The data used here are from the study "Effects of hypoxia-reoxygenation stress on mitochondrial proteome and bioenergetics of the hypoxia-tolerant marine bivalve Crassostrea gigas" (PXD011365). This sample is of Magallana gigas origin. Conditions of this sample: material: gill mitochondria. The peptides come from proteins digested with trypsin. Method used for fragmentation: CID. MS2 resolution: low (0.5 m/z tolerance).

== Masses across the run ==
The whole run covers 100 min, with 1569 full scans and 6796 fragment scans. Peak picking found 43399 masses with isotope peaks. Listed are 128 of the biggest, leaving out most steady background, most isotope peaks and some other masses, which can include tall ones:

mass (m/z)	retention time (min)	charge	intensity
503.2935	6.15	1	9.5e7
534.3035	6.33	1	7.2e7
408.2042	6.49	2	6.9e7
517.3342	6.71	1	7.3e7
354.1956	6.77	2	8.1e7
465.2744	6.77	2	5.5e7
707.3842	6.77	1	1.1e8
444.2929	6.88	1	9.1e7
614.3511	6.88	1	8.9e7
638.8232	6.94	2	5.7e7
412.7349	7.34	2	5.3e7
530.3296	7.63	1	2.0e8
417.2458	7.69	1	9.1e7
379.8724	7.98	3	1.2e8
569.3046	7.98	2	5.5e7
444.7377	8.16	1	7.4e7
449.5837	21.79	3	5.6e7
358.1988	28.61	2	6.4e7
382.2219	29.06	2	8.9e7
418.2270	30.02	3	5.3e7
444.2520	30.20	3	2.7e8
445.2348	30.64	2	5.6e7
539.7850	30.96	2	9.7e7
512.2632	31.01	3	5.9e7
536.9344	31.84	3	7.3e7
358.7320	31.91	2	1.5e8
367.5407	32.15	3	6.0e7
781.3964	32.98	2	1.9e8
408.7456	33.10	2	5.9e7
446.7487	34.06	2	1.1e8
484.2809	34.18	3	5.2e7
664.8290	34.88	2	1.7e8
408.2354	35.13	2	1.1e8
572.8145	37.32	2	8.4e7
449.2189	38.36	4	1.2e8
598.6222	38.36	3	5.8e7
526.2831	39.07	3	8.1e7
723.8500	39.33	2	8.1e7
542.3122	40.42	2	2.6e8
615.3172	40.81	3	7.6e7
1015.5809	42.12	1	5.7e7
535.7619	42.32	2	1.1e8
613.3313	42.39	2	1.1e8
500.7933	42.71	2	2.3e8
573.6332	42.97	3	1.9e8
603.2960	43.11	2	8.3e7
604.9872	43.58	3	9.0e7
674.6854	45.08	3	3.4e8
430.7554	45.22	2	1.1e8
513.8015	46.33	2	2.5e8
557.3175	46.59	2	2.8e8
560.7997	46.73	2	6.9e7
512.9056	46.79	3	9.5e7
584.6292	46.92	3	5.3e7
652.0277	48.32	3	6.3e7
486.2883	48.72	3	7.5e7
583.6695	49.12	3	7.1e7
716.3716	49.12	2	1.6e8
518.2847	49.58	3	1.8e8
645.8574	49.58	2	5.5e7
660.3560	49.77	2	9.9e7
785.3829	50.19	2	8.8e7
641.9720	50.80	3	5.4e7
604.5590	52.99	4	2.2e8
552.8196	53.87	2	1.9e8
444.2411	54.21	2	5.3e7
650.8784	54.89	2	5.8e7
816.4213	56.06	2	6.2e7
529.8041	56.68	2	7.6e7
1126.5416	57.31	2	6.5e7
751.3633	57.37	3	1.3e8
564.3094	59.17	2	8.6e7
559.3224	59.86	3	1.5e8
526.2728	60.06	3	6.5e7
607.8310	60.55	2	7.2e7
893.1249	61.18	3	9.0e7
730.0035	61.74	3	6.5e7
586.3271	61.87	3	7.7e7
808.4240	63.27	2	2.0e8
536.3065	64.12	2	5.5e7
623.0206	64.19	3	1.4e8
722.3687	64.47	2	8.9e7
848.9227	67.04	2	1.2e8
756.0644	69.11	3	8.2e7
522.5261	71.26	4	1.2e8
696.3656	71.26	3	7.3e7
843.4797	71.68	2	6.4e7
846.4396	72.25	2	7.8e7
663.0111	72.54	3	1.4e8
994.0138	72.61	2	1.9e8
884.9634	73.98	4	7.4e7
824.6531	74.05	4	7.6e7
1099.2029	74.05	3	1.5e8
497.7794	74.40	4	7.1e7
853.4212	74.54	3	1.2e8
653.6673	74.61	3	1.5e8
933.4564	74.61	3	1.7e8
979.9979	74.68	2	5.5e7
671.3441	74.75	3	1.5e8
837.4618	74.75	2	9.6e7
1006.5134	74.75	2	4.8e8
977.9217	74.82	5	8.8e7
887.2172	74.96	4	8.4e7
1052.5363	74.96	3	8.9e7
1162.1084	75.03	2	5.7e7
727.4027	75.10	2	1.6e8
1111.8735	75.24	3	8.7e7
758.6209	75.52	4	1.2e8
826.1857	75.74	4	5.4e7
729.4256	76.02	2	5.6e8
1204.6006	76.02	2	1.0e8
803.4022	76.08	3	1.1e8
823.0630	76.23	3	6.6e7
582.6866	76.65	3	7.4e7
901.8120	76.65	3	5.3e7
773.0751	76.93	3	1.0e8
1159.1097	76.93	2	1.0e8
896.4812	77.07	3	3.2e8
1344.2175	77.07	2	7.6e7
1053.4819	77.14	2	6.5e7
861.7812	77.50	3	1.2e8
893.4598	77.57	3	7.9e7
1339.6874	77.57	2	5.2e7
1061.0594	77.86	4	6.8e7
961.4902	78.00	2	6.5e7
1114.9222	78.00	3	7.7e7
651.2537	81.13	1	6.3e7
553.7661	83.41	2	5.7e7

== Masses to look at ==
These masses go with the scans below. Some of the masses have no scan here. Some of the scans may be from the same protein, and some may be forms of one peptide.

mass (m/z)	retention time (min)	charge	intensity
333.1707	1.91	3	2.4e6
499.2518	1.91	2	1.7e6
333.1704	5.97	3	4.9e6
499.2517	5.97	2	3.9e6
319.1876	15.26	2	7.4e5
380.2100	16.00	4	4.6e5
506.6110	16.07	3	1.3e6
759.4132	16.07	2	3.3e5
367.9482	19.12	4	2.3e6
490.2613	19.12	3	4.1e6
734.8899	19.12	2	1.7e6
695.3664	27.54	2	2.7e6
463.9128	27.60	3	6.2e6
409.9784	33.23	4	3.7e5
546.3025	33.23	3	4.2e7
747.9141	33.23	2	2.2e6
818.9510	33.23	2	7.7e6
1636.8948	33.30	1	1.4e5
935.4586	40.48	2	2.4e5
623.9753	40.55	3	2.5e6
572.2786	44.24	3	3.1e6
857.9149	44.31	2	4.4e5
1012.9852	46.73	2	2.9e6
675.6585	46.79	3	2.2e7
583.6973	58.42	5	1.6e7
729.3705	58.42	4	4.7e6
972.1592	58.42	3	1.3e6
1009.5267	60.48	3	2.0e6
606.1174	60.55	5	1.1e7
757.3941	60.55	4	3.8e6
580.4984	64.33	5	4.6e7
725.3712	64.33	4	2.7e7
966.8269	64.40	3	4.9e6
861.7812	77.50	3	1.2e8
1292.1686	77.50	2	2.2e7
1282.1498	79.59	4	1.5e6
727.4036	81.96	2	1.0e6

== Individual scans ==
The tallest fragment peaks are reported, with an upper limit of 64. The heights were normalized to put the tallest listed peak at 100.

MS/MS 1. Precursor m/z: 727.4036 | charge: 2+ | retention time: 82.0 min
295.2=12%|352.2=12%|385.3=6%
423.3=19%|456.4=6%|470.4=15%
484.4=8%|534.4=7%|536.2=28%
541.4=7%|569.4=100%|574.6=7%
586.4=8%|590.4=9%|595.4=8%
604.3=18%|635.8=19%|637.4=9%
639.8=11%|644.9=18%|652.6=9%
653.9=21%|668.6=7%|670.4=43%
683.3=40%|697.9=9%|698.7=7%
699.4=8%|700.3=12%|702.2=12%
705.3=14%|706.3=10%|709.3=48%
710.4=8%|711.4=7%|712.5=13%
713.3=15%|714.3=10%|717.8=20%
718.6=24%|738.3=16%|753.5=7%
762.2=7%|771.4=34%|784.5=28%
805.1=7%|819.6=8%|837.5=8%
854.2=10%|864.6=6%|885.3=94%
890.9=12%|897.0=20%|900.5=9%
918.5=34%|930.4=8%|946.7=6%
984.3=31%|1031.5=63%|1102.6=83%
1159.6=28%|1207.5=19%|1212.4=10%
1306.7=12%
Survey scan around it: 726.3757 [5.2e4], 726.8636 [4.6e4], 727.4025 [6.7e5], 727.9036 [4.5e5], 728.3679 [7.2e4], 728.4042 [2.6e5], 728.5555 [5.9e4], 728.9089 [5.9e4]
Candidates:
#1 LKEVVTTFLAGFE (99%)
From: ATP synthase subunit alpha (CGI_10024501, K1R6Z7, Magallana gigas)
Peak labels:
295.2=12% <y2>|352.2=12% <y3>|385.3=6% <?>
423.3=19% <?>|456.4=6% <?>|470.4=15% <?>
484.4=8% <?>|534.4=7% <?>|536.2=28% <y5>
541.4=7% <a5>|569.4=100% <b5>|574.6=7% <?>
586.4=8% <?>|590.4=9% <?>|595.4=8% <?>
604.3=18% <?>|635.8=19% <?>|637.4=9% <?>
639.8=11% <?>|644.9=18% <?>|652.6=9% <?>
653.9=21% <b12 2+>|668.6=7% <?>|670.4=43% <b6>
683.3=40% <y6>|697.9=9% <?>|698.7=7% <?>
699.4=8% <?>|700.3=12% <?>|702.2=12% <?>
705.3=14% <?>|706.3=10% <?>|709.3=48% <?>
710.4=8% <?>|711.4=7% <?>|712.5=13% <?>
713.3=15% <?>|714.3=10% <?>|717.8=20% <?>
718.6=24% <p-H2O 2+>|738.3=16% <?>|753.5=7% <b7-H2O>
762.2=7% <?>|771.4=34% <b7>|784.5=28% <y7>
805.1=7% <?>|819.6=8% <?>|837.5=8% <?>
854.2=10% <?>|864.6=6% <?>|885.3=94% <y8>
890.9=12% <?>|897.0=20% <?>|900.5=9% <b8-H2O>
918.5=34% <b8>|930.4=8% <?>|946.7=6% <?>
984.3=31% <y9>|1031.5=63% <b9>|1102.6=83% <b10>
1159.6=28% <b11>|1207.5=19% <?>|1212.4=10% <?>
1306.7=12% <b12>

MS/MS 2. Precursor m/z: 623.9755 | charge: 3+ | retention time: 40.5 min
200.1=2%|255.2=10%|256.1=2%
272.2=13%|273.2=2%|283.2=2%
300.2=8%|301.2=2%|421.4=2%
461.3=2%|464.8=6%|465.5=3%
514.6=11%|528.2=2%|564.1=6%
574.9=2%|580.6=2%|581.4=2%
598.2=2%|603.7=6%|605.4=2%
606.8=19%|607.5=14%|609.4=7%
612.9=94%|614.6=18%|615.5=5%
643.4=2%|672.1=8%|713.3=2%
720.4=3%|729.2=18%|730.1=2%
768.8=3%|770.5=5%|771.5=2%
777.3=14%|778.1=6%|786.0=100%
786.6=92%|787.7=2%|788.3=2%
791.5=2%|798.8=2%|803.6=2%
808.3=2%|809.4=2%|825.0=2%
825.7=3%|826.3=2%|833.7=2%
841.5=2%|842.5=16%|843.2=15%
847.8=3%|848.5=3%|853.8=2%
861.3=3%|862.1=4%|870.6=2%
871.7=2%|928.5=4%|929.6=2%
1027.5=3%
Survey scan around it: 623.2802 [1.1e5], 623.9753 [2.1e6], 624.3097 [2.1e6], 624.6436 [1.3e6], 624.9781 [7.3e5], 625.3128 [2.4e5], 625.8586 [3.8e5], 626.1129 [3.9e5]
Candidates:
#1 WLNNDTVVSAGHDSNIK (99%)
From: Actin-interacting protein 1 (CGI_10025192, K1Q662, Magallana gigas)
Peak labels:
200.1=2% <?>|255.2=10% <?>|256.1=2% <?>
272.2=13% <a2>|273.2=2% <?>|283.2=2% <?>
300.2=8% <b2>|301.2=2% <?>|421.4=2% <y8 2+>
461.3=2% <y4>|464.8=6% <y9 2+>|465.5=3% <?>
514.6=11% <y10 2+>|528.2=2% <b4>|564.1=6% <y11 2+>
574.9=2% <?>|580.6=2% <?>|581.4=2% <?>
598.2=2% <?>|603.7=6% <?>|605.4=2% <?>
606.8=19% <?>|607.5=14% <?>|609.4=7% <?>
612.9=94% <?>|614.6=18% <y12 2+>|615.5=5% <?>
643.4=2% <?>|672.1=8% <y13 2+>|713.3=2% <?>
720.4=3% <?>|729.2=18% <y14 2+>|730.1=2% <?>
768.8=3% <?>|770.5=5% <y7>|771.5=2% <y7 isotope>
777.3=14% <y15-H2O 2+ or y15-NH3 2+>|778.1=6% <?>|786.0=100% <y15 2+>
786.6=92% <?>|787.7=2% <?>|788.3=2% <?>
791.5=2% <?>|798.8=2% <?>|803.6=2% <?>
808.3=2% <?>|809.4=2% <?>|825.0=2% <?>
825.7=3% <?>|826.3=2% <b7-NH3>|833.7=2% <?>
841.5=2% <?>|842.5=16% <y16 2+>|843.2=15% <?>
847.8=3% <?>|848.5=3% <?>|853.8=2% <?>
861.3=3% <?>|862.1=4% <?>|870.6=2% <?>
871.7=2% <?>|928.5=4% <y9>|929.6=2% <y9 isotope>
1027.5=3% <y10>

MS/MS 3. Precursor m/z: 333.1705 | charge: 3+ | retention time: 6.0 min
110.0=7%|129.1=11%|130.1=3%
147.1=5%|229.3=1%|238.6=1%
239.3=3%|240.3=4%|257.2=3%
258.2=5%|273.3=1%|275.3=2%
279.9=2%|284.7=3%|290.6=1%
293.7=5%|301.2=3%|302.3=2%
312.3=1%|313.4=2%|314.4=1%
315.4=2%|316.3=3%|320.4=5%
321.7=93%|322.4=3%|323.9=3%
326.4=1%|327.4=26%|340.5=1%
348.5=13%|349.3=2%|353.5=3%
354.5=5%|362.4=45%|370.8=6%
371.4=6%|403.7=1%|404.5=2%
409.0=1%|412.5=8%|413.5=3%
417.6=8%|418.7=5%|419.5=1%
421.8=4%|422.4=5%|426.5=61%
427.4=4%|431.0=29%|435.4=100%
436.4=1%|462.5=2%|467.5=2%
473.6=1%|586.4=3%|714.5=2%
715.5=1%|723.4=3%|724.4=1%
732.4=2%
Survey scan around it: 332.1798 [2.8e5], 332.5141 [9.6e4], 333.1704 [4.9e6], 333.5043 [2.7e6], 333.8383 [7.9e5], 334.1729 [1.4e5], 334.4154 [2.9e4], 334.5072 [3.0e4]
Candidates:
#1 HYREHQK (99%)
From: Isocitrate dehydrogenase [NADP] (A0A8W8N8J8, Magallana gigas)
Peak labels:
110.0=7% <?>|129.1=11% <y1-H2O>|130.1=3% <?>
147.1=5% <y1>|229.3=1% <?>|238.6=1% <?>
239.3=3% <?>|240.3=4% <?>|257.2=3% <?>
258.2=5% <y2-NH3>|273.3=1% <?>|275.3=2% <?>
279.9=2% <?>|284.7=3% <?>|290.6=1% <?>
293.7=5% <b4 2+>|301.2=3% <b2>|302.3=2% <?>
312.3=1% <?>|313.4=2% <?>|314.4=1% <?>
315.4=2% <?>|316.3=3% <?>|320.4=5% <?>
321.7=93% <?>|322.4=3% <?>|323.9=3% <?>
326.4=1% <?>|327.4=26% <p-H2O 3+>|340.5=1% <?>
348.5=13% <?>|349.3=2% <?>|353.5=3% <?>
354.5=5% <?>|362.4=45% <b5 2+>|370.8=6% <?>
371.4=6% <?>|403.7=1% <?>|404.5=2% <?>
409.0=1% <?>|412.5=8% <?>|413.5=3% <?>
417.6=8% <b6-H2O 2+ or b6-NH3 2+>|418.7=5% <?>|419.5=1% <?>
421.8=4% <?>|422.4=5% <?>|426.5=61% <b6 2+>
427.4=4% <?>|431.0=29% <y6 2+>|435.4=100% <?>
436.4=1% <?>|462.5=2% <?>|467.5=2% <?>
473.6=1% <?>|586.4=3% <b4>|714.5=2% <?>
715.5=1% <?>|723.4=3% <b5>|724.4=1% <b5 isotope>
732.4=2% <?>

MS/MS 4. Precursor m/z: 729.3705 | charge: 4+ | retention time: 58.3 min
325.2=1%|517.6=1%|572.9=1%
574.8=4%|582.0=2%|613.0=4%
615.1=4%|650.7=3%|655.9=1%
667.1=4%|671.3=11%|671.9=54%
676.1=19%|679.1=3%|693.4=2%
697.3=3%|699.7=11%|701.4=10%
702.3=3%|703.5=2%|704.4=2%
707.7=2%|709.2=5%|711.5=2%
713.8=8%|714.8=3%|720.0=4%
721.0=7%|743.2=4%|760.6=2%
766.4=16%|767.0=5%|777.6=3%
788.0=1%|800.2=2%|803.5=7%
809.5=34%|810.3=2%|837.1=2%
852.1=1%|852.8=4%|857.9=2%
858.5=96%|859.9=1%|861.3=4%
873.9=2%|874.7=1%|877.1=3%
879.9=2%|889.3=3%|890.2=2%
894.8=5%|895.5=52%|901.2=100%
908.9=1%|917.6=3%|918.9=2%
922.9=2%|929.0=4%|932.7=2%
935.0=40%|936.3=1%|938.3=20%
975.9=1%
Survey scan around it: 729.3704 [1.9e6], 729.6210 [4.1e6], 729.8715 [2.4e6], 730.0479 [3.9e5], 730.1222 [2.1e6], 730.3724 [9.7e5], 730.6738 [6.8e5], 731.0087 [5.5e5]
Candidates:
#1 ITQFEAEFLDHVKGHQQEM[Oxidation]LTQIR (99%)
From: ATP synthase subunit alpha (CGI_10024501, K1R6Z7, Magallana gigas)
Peak labels:
325.2=1% <?>|517.6=1% <?>|572.9=1% <?>
574.8=4% <?>|582.0=2% <?>|613.0=4% <?>
615.1=4% <?>|650.7=3% <?>|655.9=1% <?>
667.1=4% <?>|671.3=11% <?>|671.9=54% <?>
676.1=19% <?>|679.1=3% <?>|693.4=2% <?>
697.3=3% <?>|699.7=11% <y17 3+>|701.4=10% <?>
702.3=3% <?>|703.5=2% <?>|704.4=2% <?>
707.7=2% <?>|709.2=5% <?>|711.5=2% <?>
713.8=8% <?>|714.8=3% <?>|720.0=4% <?>
721.0=7% <?>|743.2=4% <?>|760.6=2% <?>
766.4=16% <y19 3+>|767.0=5% <?>|777.6=3% <y6>
788.0=1% <?>|800.2=2% <?>|803.5=7% <?>
809.5=34% <y20 3+>|810.3=2% <?>|837.1=2% <?>
852.1=1% <?>|852.8=4% <?>|857.9=2% <?>
858.5=96% <y21 3+>|859.9=1% <?>|861.3=4% <?>
873.9=2% <?>|874.7=1% <?>|877.1=3% <b15 2+>
879.9=2% <?>|889.3=3% <?>|890.2=2% <?>
894.8=5% <?>|895.5=52% <?>|901.2=100% <y22 3+>
908.9=1% <?>|917.6=3% <?>|918.9=2% <?>
922.9=2% <?>|929.0=4% <?>|932.7=2% <?>
935.0=40% <y23 3+>|936.3=1% <?>|938.3=20% <a8>
975.9=1% <?>

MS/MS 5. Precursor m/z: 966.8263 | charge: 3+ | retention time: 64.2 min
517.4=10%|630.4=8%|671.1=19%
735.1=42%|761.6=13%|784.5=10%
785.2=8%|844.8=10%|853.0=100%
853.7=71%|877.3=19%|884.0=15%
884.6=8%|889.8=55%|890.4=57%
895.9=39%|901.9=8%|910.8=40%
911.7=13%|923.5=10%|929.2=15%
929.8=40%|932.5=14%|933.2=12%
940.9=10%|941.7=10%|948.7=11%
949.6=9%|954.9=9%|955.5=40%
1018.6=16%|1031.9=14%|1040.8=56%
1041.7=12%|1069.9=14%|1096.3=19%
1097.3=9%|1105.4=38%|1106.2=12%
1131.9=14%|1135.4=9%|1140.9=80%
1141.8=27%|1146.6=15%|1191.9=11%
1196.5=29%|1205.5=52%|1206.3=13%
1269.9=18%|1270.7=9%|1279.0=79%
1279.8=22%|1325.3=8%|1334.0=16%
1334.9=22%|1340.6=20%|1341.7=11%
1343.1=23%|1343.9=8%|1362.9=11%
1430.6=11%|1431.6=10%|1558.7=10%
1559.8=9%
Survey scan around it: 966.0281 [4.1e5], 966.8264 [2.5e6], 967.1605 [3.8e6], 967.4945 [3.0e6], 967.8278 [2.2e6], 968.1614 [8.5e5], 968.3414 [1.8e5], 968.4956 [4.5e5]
Relative to scan 4, this peptide measures about 16.00 Da lighter. Recurring here: that scan's b15 2+. Shifted by that mass, divided by the ion's charge: scan 4's y6 to 761.6, y22 3+ to 895.9.
Candidates:
#1 ITQFEAEFLDHVKGHQQEMLTQIR (99%)
From: ATP synthase subunit alpha (CGI_10024501, K1R6Z7, Magallana gigas)
Peak labels:
517.4=10% <y4>|630.4=8% <y5>|671.1=19% <?>
735.1=42% <y12 2+>|761.6=13% <y6>|784.5=10% <y13 2+>
785.2=8% <?>|844.8=10% <?>|853.0=100% <y14 2+ or y21 3+>
853.7=71% <?>|877.3=19% <b15 2+>|884.0=15% <?>
884.6=8% <?>|889.8=55% <?>|890.4=57% <y7>
895.9=39% <y22 3+>|901.9=8% <?>|910.8=40% <y15 2+>
911.7=13% <?>|923.5=10% <?>|929.2=15% <?>
929.8=40% <?>|932.5=14% <?>|933.2=12% <?>
940.9=10% <b16 2+>|941.7=10% <?>|948.7=11% <?>
949.6=9% <?>|954.9=9% <?>|955.5=40% <?>
1018.6=16% <y8>|1031.9=14% <?>|1040.8=56% <y17 2+>
1041.7=12% <?>|1069.9=14% <b18 2+>|1096.3=19% <?>
1097.3=9% <?>|1105.4=38% <y18 2+>|1106.2=12% <?>
1131.9=14% <?>|1135.4=9% <b19 2+>|1140.9=80% <y19 2+>
1141.8=27% <?>|1146.6=15% <y9>|1191.9=11% <b20 2+>
1196.5=29% <?>|1205.5=52% <y20 2+>|1206.3=13% <?>
1269.9=18% <?>|1270.7=9% <?>|1279.0=79% <y21 2+>
1279.8=22% <?>|1325.3=8% <?>|1334.0=16% <?>
1334.9=22% <?>|1340.6=20% <y11>|1341.7=11% <y11 isotope>
1343.1=23% <y22 2+>|1343.9=8% <?>|1362.9=11% <b23 2+>
1430.6=11% <b12>|1431.6=10% <b12 isotope>|1558.7=10% <b13>
1559.8=9% <b13 isotope>

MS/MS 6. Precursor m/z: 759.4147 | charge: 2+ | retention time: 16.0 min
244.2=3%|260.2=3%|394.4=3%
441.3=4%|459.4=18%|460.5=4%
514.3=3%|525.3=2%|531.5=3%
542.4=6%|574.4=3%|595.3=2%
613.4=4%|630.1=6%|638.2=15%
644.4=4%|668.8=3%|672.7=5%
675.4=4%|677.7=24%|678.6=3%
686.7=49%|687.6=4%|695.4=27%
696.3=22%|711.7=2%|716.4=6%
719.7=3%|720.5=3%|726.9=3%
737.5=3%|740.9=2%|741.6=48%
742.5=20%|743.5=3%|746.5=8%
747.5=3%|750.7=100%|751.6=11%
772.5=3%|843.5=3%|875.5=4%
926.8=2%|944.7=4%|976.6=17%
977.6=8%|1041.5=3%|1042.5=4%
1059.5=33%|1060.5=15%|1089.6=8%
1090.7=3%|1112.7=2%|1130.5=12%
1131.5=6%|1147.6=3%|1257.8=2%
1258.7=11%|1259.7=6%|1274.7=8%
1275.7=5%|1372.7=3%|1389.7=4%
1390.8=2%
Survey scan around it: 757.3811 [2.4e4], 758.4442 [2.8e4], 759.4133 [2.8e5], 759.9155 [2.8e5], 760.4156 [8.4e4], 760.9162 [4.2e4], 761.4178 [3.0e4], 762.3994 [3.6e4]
Candidates:
#1 KDGQITEATDAKLK (99%)
From: ATP synthase subunit alpha (CGI_10024501, K1R6Z7, Magallana gigas)
Peak labels:
244.2=3% <b2>|260.2=3% <y2>|394.4=3% <?>
441.3=4% <y4-H2O>|459.4=18% <y4>|460.5=4% <y4 isotope>
514.3=3% <a5>|525.3=2% <b5-NH3>|531.5=3% <?>
542.4=6% <b5>|574.4=3% <y5>|595.3=2% <?>
613.4=4% <?>|630.1=6% <?>|638.2=15% <y12 2+>
644.4=4% <?>|668.8=3% <?>|672.7=5% <?>
675.4=4% <y6>|677.7=24% <?>|678.6=3% <?>
686.7=49% <b13 2+ or y13-H2O 2+>|687.6=4% <?>|695.4=27% <y13 2+>
696.3=22% <?>|711.7=2% <?>|716.4=6% <?>
719.7=3% <?>|720.5=3% <?>|726.9=3% <?>
737.5=3% <?>|740.9=2% <?>|741.6=48% <?>
742.5=20% <?>|743.5=3% <?>|746.5=8% <y7>
747.5=3% <y7 isotope>|750.7=100% <p-H2O 2+>|751.6=11% <?>
772.5=3% <b7>|843.5=3% <b8>|875.5=4% <y8>
926.8=2% <?>|944.7=4% <?>|976.6=17% <y9>
977.6=8% <y9 isotope>|1041.5=3% <b10-H2O>|1042.5=4% <b10-NH3>
1059.5=33% <b10>|1060.5=15% <b10 isotope>|1089.6=8% <y10>
1090.7=3% <y10 isotope>|1112.7=2% <b11-H2O>|1130.5=12% <b11>
1131.5=6% <b11 isotope>|1147.6=3% <?>|1257.8=2% <y12-NH3>
1258.7=11% <b12>|1259.7=6% <b12 isotope>|1274.7=8% <y12>
1275.7=5% <y12 isotope>|1372.7=3% <y13-NH3>|1389.7=4% <y13>
1390.8=2% <y13 isotope>

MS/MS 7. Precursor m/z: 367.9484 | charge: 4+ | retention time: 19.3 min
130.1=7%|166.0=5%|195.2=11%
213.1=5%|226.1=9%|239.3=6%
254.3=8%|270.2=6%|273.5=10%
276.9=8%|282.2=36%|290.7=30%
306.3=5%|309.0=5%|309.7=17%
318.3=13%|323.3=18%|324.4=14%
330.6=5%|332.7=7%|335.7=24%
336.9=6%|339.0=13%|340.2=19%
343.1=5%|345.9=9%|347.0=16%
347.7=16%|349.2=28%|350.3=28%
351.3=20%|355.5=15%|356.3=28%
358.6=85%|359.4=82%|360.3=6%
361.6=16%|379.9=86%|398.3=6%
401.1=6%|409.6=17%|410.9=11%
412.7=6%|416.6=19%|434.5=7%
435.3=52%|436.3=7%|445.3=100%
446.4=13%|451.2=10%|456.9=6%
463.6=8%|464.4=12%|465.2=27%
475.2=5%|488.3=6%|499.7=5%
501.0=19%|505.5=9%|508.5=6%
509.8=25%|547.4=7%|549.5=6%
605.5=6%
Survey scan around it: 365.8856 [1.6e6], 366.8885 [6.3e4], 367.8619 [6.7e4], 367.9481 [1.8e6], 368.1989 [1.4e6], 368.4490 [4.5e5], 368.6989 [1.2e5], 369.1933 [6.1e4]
Candidates:
#1 GHQQEMLTQIRK (99%)
From: ATP synthase subunit alpha (CGI_10024501, K1R6Z7, Magallana gigas)
Peak labels:
130.1=7% <?>|166.0=5% <?>|195.2=11% <b2>
213.1=5% <?>|226.1=9% <b4 2+>|239.3=6% <?>
254.3=8% <?>|270.2=6% <?>|273.5=10% <?>
276.9=8% <?>|282.2=36% <?>|290.7=30% <b5 2+>
306.3=5% <?>|309.0=5% <?>|309.7=17% <?>
318.3=13% <?>|323.3=18% <b3 or y5 2+>|324.4=14% <?>
330.6=5% <?>|332.7=7% <?>|335.7=24% <?>
336.9=6% <?>|339.0=13% <?>|340.2=19% <?>
343.1=5% <?>|345.9=9% <?>|347.0=16% <?>
347.7=16% <?>|349.2=28% <?>|350.3=28% <?>
351.3=20% <?>|355.5=15% <?>|356.3=28% <b6 2+>
358.6=85% <?>|359.4=82% <?>|360.3=6% <?>
361.6=16% <?>|379.9=86% <y6 2+>|398.3=6% <?>
401.1=6% <?>|409.6=17% <?>|410.9=11% <?>
412.7=6% <b7 2+>|416.6=19% <?>|434.5=7% <?>
435.3=52% <?>|436.3=7% <?>|445.3=100% <y7 2+>
446.4=13% <?>|451.2=10% <b4>|456.9=6% <?>
463.6=8% <?>|464.4=12% <?>|465.2=27% <?>
475.2=5% <?>|488.3=6% <?>|499.7=5% <?>
501.0=19% <?>|505.5=9% <?>|508.5=6% <?>
509.8=25% <y8 2+>|547.4=7% <?>|549.5=6% <?>
605.5=6% <?>

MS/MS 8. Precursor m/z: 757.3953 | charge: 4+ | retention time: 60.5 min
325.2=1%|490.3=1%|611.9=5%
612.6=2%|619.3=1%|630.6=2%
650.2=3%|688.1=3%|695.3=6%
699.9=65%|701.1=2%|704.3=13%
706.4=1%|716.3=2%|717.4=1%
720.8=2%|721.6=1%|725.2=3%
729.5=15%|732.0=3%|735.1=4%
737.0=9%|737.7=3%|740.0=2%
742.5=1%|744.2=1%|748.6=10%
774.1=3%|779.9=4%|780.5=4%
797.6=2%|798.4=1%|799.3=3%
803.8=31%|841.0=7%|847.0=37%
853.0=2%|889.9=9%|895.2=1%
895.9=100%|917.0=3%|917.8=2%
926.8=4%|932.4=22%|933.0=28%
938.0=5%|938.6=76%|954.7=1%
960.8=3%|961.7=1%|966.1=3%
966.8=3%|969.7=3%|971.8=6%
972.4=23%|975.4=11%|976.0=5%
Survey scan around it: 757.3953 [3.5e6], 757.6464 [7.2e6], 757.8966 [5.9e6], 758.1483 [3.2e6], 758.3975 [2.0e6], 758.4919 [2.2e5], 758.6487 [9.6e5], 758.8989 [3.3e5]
Relative to scan 4, this peptide measures about 112.10 Da heavier. Moved by the same mass, divided by the ion's charge: that scan's y17 3+ to 737.0 (y18 3+ here), y19 3+ to 803.8 (y20 3+ here), y21 3+ to 895.9 (y22 3+ here), y22 3+ to 938.6 (y23 3+ here).
Candidates:
#1 ITQFEAEFLDHVKGHQQEMLTQIRK (99%)
From: ATP synthase subunit alpha (CGI_10024501, K1R6Z7, Magallana gigas)
Peak labels:
325.2=1% <?>|490.3=1% <?>|611.9=5% <?>
612.6=2% <?>|619.3=1% <?>|630.6=2% <?>
650.2=3% <?>|688.1=3% <?>|695.3=6% <?>
699.9=65% <?>|701.1=2% <?>|704.3=13% <?>
706.4=1% <?>|716.3=2% <?>|717.4=1% <?>
720.8=2% <?>|721.6=1% <?>|725.2=3% <?>
729.5=15% <?>|732.0=3% <?>|735.1=4% <y12 2+>
737.0=9% <y18 3+>|737.7=3% <?>|740.0=2% <?>
742.5=1% <?>|744.2=1% <?>|748.6=10% <?>
774.1=3% <?>|779.9=4% <?>|780.5=4% <?>
797.6=2% <?>|798.4=1% <?>|799.3=3% <?>
803.8=31% <y20 3+>|841.0=7% <?>|847.0=37% <?>
853.0=2% <?>|889.9=9% <?>|895.2=1% <?>
895.9=100% <y22 3+>|917.0=3% <y15 2+>|917.8=2% <?>
926.8=4% <?>|932.4=22% <?>|933.0=28% <?>
938.0=5% <?>|938.6=76% <y23 3+>|954.7=1% <?>
960.8=3% <?>|961.7=1% <?>|966.1=3% <?>
966.8=3% <?>|969.7=3% <?>|971.8=6% <?>
972.4=23% <?>|975.4=11% <?>|976.0=5% <?>

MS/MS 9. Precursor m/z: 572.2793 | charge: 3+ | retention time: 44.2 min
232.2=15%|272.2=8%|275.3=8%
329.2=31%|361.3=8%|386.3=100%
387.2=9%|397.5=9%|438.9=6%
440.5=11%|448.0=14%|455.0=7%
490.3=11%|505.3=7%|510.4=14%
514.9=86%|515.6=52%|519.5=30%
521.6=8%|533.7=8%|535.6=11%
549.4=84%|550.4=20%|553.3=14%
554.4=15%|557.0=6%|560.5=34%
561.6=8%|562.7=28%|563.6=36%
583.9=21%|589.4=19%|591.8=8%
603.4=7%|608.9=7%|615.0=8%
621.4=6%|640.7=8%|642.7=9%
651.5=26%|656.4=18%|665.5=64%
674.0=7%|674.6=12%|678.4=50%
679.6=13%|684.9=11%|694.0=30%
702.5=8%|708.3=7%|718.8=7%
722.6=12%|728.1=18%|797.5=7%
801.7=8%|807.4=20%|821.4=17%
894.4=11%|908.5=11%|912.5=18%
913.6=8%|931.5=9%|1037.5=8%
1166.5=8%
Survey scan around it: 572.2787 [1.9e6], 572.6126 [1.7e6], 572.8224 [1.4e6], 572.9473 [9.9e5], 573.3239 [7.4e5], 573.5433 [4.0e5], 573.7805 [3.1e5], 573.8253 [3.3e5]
Candidates:
#1 IFRAGEFSEEYGGPR (99%)
From: Protein disulfide-isomerase (A0A8W8I1E8, Magallana gigas)
Peak labels:
232.2=15% <?>|272.2=8% <y2>|275.3=8% <y5 2+>
329.2=31% <y3>|361.3=8% <?>|386.3=100% <y4>
387.2=9% <y4 isotope>|397.5=9% <?>|438.9=6% <y8-H2O 2+>
440.5=11% <?>|448.0=14% <y8 2+>|455.0=7% <b8 2+>
490.3=11% <?>|505.3=7% <?>|510.4=14% <b9-H2O 2+>
514.9=86% <?>|515.6=52% <?>|519.5=30% <b9 2+>
521.6=8% <y9 2+>|533.7=8% <?>|535.6=11% <?>
549.4=84% <y5>|550.4=20% <y5 isotope>|553.3=14% <?>
554.4=15% <?>|557.0=6% <?>|560.5=34% <?>
561.6=8% <?>|562.7=28% <?>|563.6=36% <?>
583.9=21% <b10 2+>|589.4=19% <?>|591.8=8% <?>
603.4=7% <?>|608.9=7% <?>|615.0=8% <?>
621.4=6% <?>|640.7=8% <?>|642.7=9% <?>
651.5=26% <?>|656.4=18% <b6-H2O or b11-H2O 2+>|665.5=64% <b11 2+>
674.0=7% <?>|674.6=12% <?>|678.4=50% <y6>
679.6=13% <y6 isotope>|684.9=11% <b12-H2O 2+>|694.0=30% <b12 2+>
702.5=8% <?>|708.3=7% <?>|718.8=7% <y13-H2O 2+>
722.6=12% <b13 2+>|728.1=18% <y13 2+>|797.5=7% <?>
801.7=8% <y14 2+>|807.4=20% <y7>|821.4=17% <b7>
894.4=11% <y8>|908.5=11% <b8>|912.5=18% <?>
913.6=8% <?>|931.5=9% <?>|1037.5=8% <b9>
1166.5=8% <b10>

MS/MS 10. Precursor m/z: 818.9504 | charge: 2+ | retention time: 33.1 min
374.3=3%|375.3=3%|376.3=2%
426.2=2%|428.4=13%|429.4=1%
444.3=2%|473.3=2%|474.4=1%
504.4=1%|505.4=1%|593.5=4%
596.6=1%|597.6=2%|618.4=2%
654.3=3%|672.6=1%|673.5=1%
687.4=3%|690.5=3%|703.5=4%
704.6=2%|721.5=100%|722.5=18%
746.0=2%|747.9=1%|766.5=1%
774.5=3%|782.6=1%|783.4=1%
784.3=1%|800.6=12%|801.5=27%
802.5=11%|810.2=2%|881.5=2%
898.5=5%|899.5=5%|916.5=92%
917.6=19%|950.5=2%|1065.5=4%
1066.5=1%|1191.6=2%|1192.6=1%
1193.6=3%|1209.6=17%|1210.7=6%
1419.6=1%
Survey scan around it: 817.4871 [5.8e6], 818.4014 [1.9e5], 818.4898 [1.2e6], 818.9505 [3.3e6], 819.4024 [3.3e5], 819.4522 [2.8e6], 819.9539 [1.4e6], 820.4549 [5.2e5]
Candidates:
#1 AATSLKDNDPPVPLAK (99%)
From: Protein disulfide-isomerase (A0A8W8I1E8, Magallana gigas)
Peak labels:
374.3=3% <?>|375.3=3% <?>|376.3=2% <?>
426.2=2% <b5-H2O>|428.4=13% <y4>|429.4=1% <y4 isotope>
444.3=2% <?>|473.3=2% <?>|474.4=1% <?>
504.4=1% <?>|505.4=1% <?>|593.5=4% <?>
596.6=1% <?>|597.6=2% <?>|618.4=2% <?>
654.3=3% <?>|672.6=1% <?>|673.5=1% <?>
687.4=3% <b7>|690.5=3% <?>|703.5=4% <y7-H2O>
704.6=2% <y7-H2O isotope>|721.5=100% <y7>|722.5=18% <y7 isotope>
746.0=2% <?>|747.9=1% <?>|766.5=1% <?>
774.5=3% <y15-H2O 2+>|782.6=1% <?>|783.4=1% <?>
784.3=1% <?>|800.6=12% <?>|801.5=27% <b8>
802.5=11% <b8 isotope>|810.2=2% <?>|881.5=2% <?>
898.5=5% <b9-H2O>|899.5=5% <?>|916.5=92% <b9>
917.6=19% <b9 isotope>|950.5=2% <y9>|1065.5=4% <y10>
1066.5=1% <y10 isotope>|1191.6=2% <b12-H2O>|1192.6=1% <?>
1193.6=3% <y11>|1209.6=17% <b12>|1210.7=6% <b12 isotope>
1419.6=1% <?>

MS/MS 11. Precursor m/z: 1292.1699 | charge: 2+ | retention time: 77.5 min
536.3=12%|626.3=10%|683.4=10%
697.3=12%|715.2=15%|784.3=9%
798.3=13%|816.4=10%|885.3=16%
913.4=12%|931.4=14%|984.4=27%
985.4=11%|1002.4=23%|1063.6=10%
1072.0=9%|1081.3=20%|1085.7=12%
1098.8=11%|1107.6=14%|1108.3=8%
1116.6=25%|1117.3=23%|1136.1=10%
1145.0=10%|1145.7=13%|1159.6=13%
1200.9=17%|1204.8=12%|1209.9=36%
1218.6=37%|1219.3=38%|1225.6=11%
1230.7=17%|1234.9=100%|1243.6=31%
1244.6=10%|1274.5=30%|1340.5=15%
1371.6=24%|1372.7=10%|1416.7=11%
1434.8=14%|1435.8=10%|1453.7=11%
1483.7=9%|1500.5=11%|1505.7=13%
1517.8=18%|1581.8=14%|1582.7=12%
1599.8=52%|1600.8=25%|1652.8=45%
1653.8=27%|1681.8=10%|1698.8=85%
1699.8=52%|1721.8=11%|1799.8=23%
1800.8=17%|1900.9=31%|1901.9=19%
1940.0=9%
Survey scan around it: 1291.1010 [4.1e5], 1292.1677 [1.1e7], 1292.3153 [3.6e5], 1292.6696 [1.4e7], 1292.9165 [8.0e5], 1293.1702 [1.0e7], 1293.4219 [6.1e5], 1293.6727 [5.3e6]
Compared with scan 1, the neutral mass is about 1129.53 Da heavier. The peaks in common include scan 1's y5, y7, y8 and y9. Shifted by that mass, divided by the ion's charge: scan 1's b5 to 1698.8 (b16 here), b6 to 1799.8 (b17 here), b7 to 1900.9 (b18 here), b12 2+ to 1218.6 (b23 2+ here).
Candidates:
#1 DGQITEATDAKLKEVVTTFLAGFE (99%)
From: ATP synthase subunit alpha (CGI_10024501, K1R6Z7, Magallana gigas)
Peak labels:
536.3=12% <y5>|626.3=10% <?>|683.4=10% <?>
697.3=12% <b7-H2O>|715.2=15% <b7>|784.3=9% <y7>
798.3=13% <b8-H2O>|816.4=10% <b8>|885.3=16% <y8>
913.4=12% <b9-H2O>|931.4=14% <b9>|984.4=27% <y9>
985.4=11% <?>|1002.4=23% <b10>|1063.6=10% <?>
1072.0=9% <?>|1081.3=20% <?>|1085.7=12% <y20 2+>
1098.8=11% <?>|1107.6=14% <?>|1108.3=8% <?>
1116.6=25% <b21 2+>|1117.3=23% <?>|1136.1=10% <?>
1145.0=10% <b22 2+>|1145.7=13% <?>|1159.6=13% <?>
1200.9=17% <?>|1204.8=12% <?>|1209.9=36% <?>
1218.6=37% <b23 2+>|1219.3=38% <?>|1225.6=11% <y23-H2O 2+ or b12-H2O>
1230.7=17% <?>|1234.9=100% <y23 2+>|1243.6=31% <b12>
1244.6=10% <b12 isotope>|1274.5=30% <?>|1340.5=15% <y12>
1371.6=24% <b13>|1372.7=10% <b13 isotope>|1416.7=11% <?>
1434.8=14% <?>|1435.8=10% <?>|1453.7=11% <y13>
1483.7=9% <b14-NH3>|1500.5=11% <b14>|1505.7=13% <?>
1517.8=18% <?>|1581.8=14% <y14>|1582.7=12% <?>
1599.8=52% <b15>|1600.8=25% <b15 isotope>|1652.8=45% <y15>
1653.8=27% <y15 isotope>|1681.8=10% <b16-NH3>|1698.8=85% <b16>
1699.8=52% <b16 isotope>|1721.8=11% <?>|1799.8=23% <b17>
1800.8=17% <b17 isotope>|1900.9=31% <b18>|1901.9=19% <b18 isotope>
1940.0=9% <y18>

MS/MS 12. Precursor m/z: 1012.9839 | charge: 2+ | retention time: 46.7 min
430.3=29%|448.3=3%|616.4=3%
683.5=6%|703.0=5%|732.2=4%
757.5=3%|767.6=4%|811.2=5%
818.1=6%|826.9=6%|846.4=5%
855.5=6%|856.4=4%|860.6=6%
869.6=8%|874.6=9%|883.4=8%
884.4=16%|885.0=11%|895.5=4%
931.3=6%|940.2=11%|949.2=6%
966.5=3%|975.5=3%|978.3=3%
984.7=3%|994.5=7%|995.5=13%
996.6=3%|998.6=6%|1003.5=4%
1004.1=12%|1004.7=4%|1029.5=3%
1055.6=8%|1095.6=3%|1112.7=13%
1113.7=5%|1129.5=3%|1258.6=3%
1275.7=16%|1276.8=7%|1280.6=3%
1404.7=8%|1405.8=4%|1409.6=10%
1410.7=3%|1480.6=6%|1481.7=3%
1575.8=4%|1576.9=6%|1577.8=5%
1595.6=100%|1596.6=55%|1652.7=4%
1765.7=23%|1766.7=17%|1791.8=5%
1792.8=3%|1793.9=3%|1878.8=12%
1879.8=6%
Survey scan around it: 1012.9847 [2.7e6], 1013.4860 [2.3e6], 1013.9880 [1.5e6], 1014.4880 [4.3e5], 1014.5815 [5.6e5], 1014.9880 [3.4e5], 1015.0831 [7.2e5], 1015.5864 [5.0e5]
Candidates:
#1 AGEFSEEYGGPREADGIIK (99%)
From: Protein disulfide-isomerase (A0A8W8I1E8, Magallana gigas)
Peak labels:
430.3=29% <y4>|448.3=3% <?>|616.4=3% <y6>
683.5=6% <?>|703.0=5% <y13 2+>|732.2=4% <b7-H2O>
757.5=3% <?>|767.6=4% <y14 2+>|811.2=5% <?>
818.1=6% <?>|826.9=6% <?>|846.4=5% <?>
855.5=6% <?>|856.4=4% <?>|860.6=6% <?>
869.6=8% <?>|874.6=9% <?>|883.4=8% <?>
884.4=16% <y8-NH3 or y16 2+>|885.0=11% <?>|895.5=4% <?>
931.3=6% <?>|940.2=11% <b18 2+ or y17-H2O 2+>|949.2=6% <?>
966.5=3% <?>|975.5=3% <?>|978.3=3% <?>
984.7=3% <?>|994.5=7% <?>|995.5=13% <?>
996.6=3% <?>|998.6=6% <y9>|1003.5=4% <?>
1004.1=12% <p-H2O 2+>|1004.7=4% <?>|1029.5=3% <?>
1055.6=8% <y10>|1095.6=3% <y11-NH3>|1112.7=13% <y11>
1113.7=5% <y11 isotope>|1129.5=3% <?>|1258.6=3% <y12-NH3>
1275.7=16% <y12>|1276.8=7% <y12 isotope>|1280.6=3% <b12>
1404.7=8% <y13>|1405.8=4% <y13 isotope>|1409.6=10% <b13>
1410.7=3% <b13 isotope>|1480.6=6% <b14>|1481.7=3% <b14 isotope>
1575.8=4% <?>|1576.9=6% <?>|1577.8=5% <?>
1595.6=100% <b15>|1596.6=55% <b15 isotope>|1652.7=4% <b16>
1765.7=23% <b17>|1766.7=17% <b17 isotope>|1791.8=5% <?>
1792.8=3% <?>|1793.9=3% <?>|1878.8=12% <b18>
1879.8=6% <?>

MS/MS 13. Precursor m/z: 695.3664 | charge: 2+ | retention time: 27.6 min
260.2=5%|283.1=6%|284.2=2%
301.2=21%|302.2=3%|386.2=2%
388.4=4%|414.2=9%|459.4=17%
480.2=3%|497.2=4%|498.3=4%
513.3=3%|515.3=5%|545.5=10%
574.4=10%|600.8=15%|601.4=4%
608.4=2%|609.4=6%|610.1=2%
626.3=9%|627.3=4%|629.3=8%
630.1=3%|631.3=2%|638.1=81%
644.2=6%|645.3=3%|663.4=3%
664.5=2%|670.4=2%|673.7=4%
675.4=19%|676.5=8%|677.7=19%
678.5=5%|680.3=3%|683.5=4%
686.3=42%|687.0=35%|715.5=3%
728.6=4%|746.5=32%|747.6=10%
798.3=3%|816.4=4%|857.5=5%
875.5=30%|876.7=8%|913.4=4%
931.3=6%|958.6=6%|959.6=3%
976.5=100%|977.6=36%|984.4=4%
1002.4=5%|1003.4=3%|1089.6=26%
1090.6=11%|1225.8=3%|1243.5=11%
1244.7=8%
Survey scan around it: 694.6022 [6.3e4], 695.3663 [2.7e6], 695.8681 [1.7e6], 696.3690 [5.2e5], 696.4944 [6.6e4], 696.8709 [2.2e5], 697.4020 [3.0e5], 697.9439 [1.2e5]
Against scan 6, the neutral mass is about 128.10 Da lighter. The peaks in common include scan 6's y4, y5, y6, y7, y8, y9, y10 and y12 2+. Shifted by that mass: scan 6's b5 to 414.2 (b4 here), b7 to 644.2 (b6 here), b11 to 1002.4 (b10 here).
Candidates:
#1 DGQITEATDAKLK (99%)
From: ATP synthase subunit alpha (CGI_10024501, K1R6Z7, Magallana gigas)
Peak labels:
260.2=5% <y2>|283.1=6% <b3-H2O>|284.2=2% <?>
301.2=21% <b3>|302.2=3% <?>|386.2=2% <a4>
388.4=4% <y3>|414.2=9% <b4>|459.4=17% <y4>
480.2=3% <?>|497.2=4% <b5-H2O>|498.3=4% <b5-NH3>
513.3=3% <?>|515.3=5% <b5>|545.5=10% <y10 2+>
574.4=10% <y5>|600.8=15% <?>|601.4=4% <?>
608.4=2% <?>|609.4=6% <y11 2+>|610.1=2% <?>
626.3=9% <b6-H2O>|627.3=4% <?>|629.3=8% <?>
630.1=3% <?>|631.3=2% <?>|638.1=81% <y12 2+>
644.2=6% <b6>|645.3=3% <b6 isotope>|663.4=3% <?>
664.5=2% <?>|670.4=2% <?>|673.7=4% <?>
675.4=19% <y6>|676.5=8% <y6 isotope>|677.7=19% <?>
678.5=5% <?>|680.3=3% <?>|683.5=4% <?>
686.3=42% <p-H2O 2+>|687.0=35% <?>|715.5=3% <?>
728.6=4% <?>|746.5=32% <y7>|747.6=10% <y7 isotope>
798.3=3% <b8-H2O>|816.4=4% <b8>|857.5=5% <y8-H2O>
875.5=30% <y8>|876.7=8% <y8 isotope>|913.4=4% <b9-H2O>
931.3=6% <?>|958.6=6% <y9-H2O>|959.6=3% <?>
976.5=100% <y9>|977.6=36% <y9 isotope>|984.4=4% <b10-H2O>
1002.4=5% <b10>|1003.4=3% <b10 isotope>|1089.6=26% <y10>
1090.6=11% <y10 isotope>|1225.8=3% <?>|1243.5=11% <b12>
1244.7=8% <b12 isotope>

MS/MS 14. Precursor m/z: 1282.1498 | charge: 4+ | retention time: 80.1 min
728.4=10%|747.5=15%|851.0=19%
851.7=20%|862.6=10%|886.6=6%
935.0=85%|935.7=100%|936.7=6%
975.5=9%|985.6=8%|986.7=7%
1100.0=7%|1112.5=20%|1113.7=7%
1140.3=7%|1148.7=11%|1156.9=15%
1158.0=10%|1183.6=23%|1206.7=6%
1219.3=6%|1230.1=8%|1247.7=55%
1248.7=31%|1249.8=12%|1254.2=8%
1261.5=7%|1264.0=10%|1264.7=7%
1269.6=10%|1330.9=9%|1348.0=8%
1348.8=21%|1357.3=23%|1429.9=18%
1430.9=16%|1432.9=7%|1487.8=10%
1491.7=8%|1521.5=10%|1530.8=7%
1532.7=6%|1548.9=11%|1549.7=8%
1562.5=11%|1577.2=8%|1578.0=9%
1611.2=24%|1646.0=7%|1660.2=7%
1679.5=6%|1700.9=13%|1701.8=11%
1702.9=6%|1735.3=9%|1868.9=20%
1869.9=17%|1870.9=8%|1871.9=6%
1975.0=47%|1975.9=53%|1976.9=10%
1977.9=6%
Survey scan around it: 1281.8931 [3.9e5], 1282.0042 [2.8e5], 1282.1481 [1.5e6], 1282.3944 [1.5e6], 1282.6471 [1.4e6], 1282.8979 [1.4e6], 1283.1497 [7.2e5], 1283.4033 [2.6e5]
Candidates: unidentified

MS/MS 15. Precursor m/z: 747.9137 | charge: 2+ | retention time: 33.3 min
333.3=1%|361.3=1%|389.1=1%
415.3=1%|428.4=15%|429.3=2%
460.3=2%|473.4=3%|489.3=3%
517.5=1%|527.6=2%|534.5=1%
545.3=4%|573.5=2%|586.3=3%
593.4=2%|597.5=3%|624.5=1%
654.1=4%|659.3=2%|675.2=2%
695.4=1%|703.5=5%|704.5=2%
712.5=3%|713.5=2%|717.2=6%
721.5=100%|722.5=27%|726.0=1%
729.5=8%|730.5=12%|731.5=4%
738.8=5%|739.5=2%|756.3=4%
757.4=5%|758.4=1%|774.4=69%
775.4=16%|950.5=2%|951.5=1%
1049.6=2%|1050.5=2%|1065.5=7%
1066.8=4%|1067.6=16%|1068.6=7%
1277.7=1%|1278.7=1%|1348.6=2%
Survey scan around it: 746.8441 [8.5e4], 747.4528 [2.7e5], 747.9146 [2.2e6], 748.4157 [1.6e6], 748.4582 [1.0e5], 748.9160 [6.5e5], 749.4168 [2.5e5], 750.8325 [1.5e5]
Against scan 10, the neutral mass is about 142.07 Da lighter. The two peak together, so the shorter may have broken off the longer in the ion source. Shared peaks include that scan's y4, y7 and y10. Shifted by that mass: scan 10's b7 to 545.3 (b5 here), b8 to 659.3 (b6 here), b9 to 774.4 (b7 here), b12 to 1067.6 (b10 here).
Candidates:
#1 TSLKDNDPPVPLAK (99%)
From: Protein disulfide-isomerase (A0A8W8I1E8, Magallana gigas)
Peak labels:
333.3=1% <?>|361.3=1% <?>|389.1=1% <?>
415.3=1% <?>|428.4=15% <y4>|429.3=2% <y4 isotope>
460.3=2% <?>|473.4=3% <?>|489.3=3% <?>
517.5=1% <?>|527.6=2% <y5>|534.5=1% <?>
545.3=4% <b5>|573.5=2% <?>|586.3=3% <?>
593.4=2% <?>|597.5=3% <y11 2+>|624.5=1% <y6>
654.1=4% <y12 2+>|659.3=2% <b6>|675.2=2% <?>
695.4=1% <?>|703.5=5% <y7-H2O>|704.5=2% <?>
712.5=3% <?>|713.5=2% <?>|717.2=6% <?>
721.5=100% <y7>|722.5=27% <y7 isotope>|726.0=1% <?>
729.5=8% <?>|730.5=12% <?>|731.5=4% <?>
738.8=5% <?>|739.5=2% <?>|756.3=4% <b7-H2O>
757.4=5% <b7-NH3>|758.4=1% <b7-NH3 isotope>|774.4=69% <b7>
775.4=16% <b7 isotope>|950.5=2% <?>|951.5=1% <?>
1049.6=2% <b10-H2O>|1050.5=2% <?>|1065.5=7% <y10>
1066.8=4% <?>|1067.6=16% <b10>|1068.6=7% <b10 isotope>
1277.7=1% <b12>|1278.7=1% <b12 isotope>|1348.6=2% <?>

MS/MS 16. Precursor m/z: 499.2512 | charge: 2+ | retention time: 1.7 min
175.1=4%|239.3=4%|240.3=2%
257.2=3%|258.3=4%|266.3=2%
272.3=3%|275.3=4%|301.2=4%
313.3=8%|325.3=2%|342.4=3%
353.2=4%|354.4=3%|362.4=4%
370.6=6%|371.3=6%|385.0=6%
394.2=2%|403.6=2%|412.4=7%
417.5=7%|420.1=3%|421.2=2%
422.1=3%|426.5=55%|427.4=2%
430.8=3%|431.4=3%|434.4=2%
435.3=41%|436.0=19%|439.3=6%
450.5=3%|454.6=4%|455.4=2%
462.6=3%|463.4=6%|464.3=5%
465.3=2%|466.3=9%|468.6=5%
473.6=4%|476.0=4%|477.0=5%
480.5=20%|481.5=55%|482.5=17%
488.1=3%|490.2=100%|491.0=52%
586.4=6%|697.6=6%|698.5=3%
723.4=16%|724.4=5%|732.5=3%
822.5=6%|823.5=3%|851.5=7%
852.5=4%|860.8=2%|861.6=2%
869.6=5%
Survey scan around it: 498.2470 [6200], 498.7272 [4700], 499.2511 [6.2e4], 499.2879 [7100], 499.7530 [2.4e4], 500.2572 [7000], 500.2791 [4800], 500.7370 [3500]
Same neutral mass as scan 3, in a different charge state, but 4 min earlier. Shared peaks include scan 3's b2, b4, b5 and b6 2+.
Candidates:
#1 HYREHQK (90%)
From: Isocitrate dehydrogenase [NADP] (A0A8W8N8J8, Magallana gigas)
Peak labels:
175.1=4% <?>|239.3=4% <?>|240.3=2% <?>
257.2=3% <?>|258.3=4% <y2-NH3>|266.3=2% <?>
272.3=3% <?>|275.3=4% <y2>|301.2=4% <b2>
313.3=8% <?>|325.3=2% <?>|342.4=3% <?>
353.2=4% <?>|354.4=3% <?>|362.4=4% <?>
370.6=6% <?>|371.3=6% <?>|385.0=6% <?>
394.2=2% <?>|403.6=2% <?>|412.4=7% <y3>
417.5=7% <?>|420.1=3% <?>|421.2=2% <?>
422.1=3% <?>|426.5=55% <b6 2+>|427.4=2% <?>
430.8=3% <?>|431.4=3% <?>|434.4=2% <?>
435.3=41% <?>|436.0=19% <?>|439.3=6% <b3-H2O>
450.5=3% <?>|454.6=4% <?>|455.4=2% <?>
462.6=3% <?>|463.4=6% <?>|464.3=5% <?>
465.3=2% <?>|466.3=9% <?>|468.6=5% <?>
473.6=4% <?>|476.0=4% <?>|477.0=5% <?>
480.5=20% <?>|481.5=55% <?>|482.5=17% <?>
488.1=3% <?>|490.2=100% <p-H2O 2+>|491.0=52% <?>
586.4=6% <b4>|697.6=6% <?>|698.5=3% <?>
723.4=16% <b5>|724.4=5% <b5 isotope>|732.5=3% <?>
822.5=6% <?>|823.5=3% <?>|851.5=7% <b6>
852.5=4% <b6 isotope>|860.8=2% <?>|861.6=2% <?>
869.6=5% <?>

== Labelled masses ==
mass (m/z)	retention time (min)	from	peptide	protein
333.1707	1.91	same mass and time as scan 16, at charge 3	HYREHQK	Isocitrate dehydrogenase [NADP] (A0A8W8N8J8)
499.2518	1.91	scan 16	HYREHQK	Isocitrate dehydrogenase [NADP] (A0A8W8N8J8)
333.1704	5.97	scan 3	HYREHQK	Isocitrate dehydrogenase [NADP] (A0A8W8N8J8)
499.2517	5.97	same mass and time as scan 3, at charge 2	HYREHQK	Isocitrate dehydrogenase [NADP] (A0A8W8N8J8)
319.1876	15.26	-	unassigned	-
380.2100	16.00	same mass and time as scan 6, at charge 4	KDGQITEATDAKLK	ATP synthase subunit alpha (K1R6Z7)
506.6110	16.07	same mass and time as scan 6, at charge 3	KDGQITEATDAKLK	ATP synthase subunit alpha (K1R6Z7)
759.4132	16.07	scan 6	KDGQITEATDAKLK	ATP synthase subunit alpha (K1R6Z7)
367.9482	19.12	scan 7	GHQQEMLTQIRK	ATP synthase subunit alpha (K1R6Z7)
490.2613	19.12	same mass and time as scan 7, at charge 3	GHQQEMLTQIRK	ATP synthase subunit alpha (K1R6Z7)
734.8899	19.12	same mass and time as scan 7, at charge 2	GHQQEMLTQIRK	ATP synthase subunit alpha (K1R6Z7)
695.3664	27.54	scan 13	DGQITEATDAKLK	ATP synthase subunit alpha (K1R6Z7)
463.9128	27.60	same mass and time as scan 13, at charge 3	DGQITEATDAKLK	ATP synthase subunit alpha (K1R6Z7)
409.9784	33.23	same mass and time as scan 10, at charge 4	AATSLKDNDPPVPLAK	Protein disulfide-isomerase (A0A8W8I1E8)
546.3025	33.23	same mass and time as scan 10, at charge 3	AATSLKDNDPPVPLAK	Protein disulfide-isomerase (A0A8W8I1E8)
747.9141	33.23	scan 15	TSLKDNDPPVPLAK	Protein disulfide-isomerase (A0A8W8I1E8)
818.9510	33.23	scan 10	AATSLKDNDPPVPLAK	Protein disulfide-isomerase (A0A8W8I1E8)
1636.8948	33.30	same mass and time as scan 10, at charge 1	AATSLKDNDPPVPLAK	Protein disulfide-isomerase (A0A8W8I1E8)
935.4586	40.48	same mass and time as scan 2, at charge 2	WLNNDTVVSAGHDSNIK	Actin-interacting protein 1 (K1Q662)
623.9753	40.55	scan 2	WLNNDTVVSAGHDSNIK	Actin-interacting protein 1 (K1Q662)
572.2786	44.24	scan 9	IFRAGEFSEEYGGPR	Protein disulfide-isomerase (A0A8W8I1E8)
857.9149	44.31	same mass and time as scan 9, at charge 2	IFRAGEFSEEYGGPR	Protein disulfide-isomerase (A0A8W8I1E8)
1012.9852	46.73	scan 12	AGEFSEEYGGPREADGIIK	Protein disulfide-isomerase (A0A8W8I1E8)
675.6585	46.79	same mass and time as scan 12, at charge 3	AGEFSEEYGGPREADGIIK	Protein disulfide-isomerase (A0A8W8I1E8)
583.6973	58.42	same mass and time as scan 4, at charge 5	ITQFEAEFLDHVKGHQQEM[Oxidation]LTQIR	ATP synthase subunit alpha (K1R6Z7)
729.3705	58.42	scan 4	ITQFEAEFLDHVKGHQQEM[Oxidation]LTQIR	ATP synthase subunit alpha (K1R6Z7)
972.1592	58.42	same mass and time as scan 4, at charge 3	ITQFEAEFLDHVKGHQQEM[Oxidation]LTQIR	ATP synthase subunit alpha (K1R6Z7)
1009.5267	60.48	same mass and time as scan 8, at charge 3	ITQFEAEFLDHVKGHQQEMLTQIRK	ATP synthase subunit alpha (K1R6Z7)
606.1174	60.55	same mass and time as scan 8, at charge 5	ITQFEAEFLDHVKGHQQEMLTQIRK	ATP synthase subunit alpha (K1R6Z7)
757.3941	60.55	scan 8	ITQFEAEFLDHVKGHQQEMLTQIRK	ATP synthase subunit alpha (K1R6Z7)
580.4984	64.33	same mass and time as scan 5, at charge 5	ITQFEAEFLDHVKGHQQEMLTQIR	ATP synthase subunit alpha (K1R6Z7)
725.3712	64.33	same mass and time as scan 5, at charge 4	ITQFEAEFLDHVKGHQQEMLTQIR	ATP synthase subunit alpha (K1R6Z7)
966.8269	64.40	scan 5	ITQFEAEFLDHVKGHQQEMLTQIR	ATP synthase subunit alpha (K1R6Z7)
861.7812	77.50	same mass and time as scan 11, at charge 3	DGQITEATDAKLKEVVTTFLAGFE	ATP synthase subunit alpha (K1R6Z7)
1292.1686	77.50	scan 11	DGQITEATDAKLKEVVTTFLAGFE	ATP synthase subunit alpha (K1R6Z7)
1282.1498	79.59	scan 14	unassigned	-
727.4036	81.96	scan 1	LKEVVTTFLAGFE	ATP synthase subunit alpha (K1R6Z7)

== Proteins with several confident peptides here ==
- Scans 1, 4, 5, 6, 7, 8, 11 and 13: 7 peptides of ATP synthase subunit alpha (CGI_10024501, K1R6Z7, Magallana gigas). These scans cover residues 505-553 of its 553 residues.
- Scans 9, 10, 12 and 15: 4 peptides of Protein disulfide-isomerase (A0A8W8I1E8, Magallana gigas). These scans cover residues 59-74 and 97-118 of its 492 residues.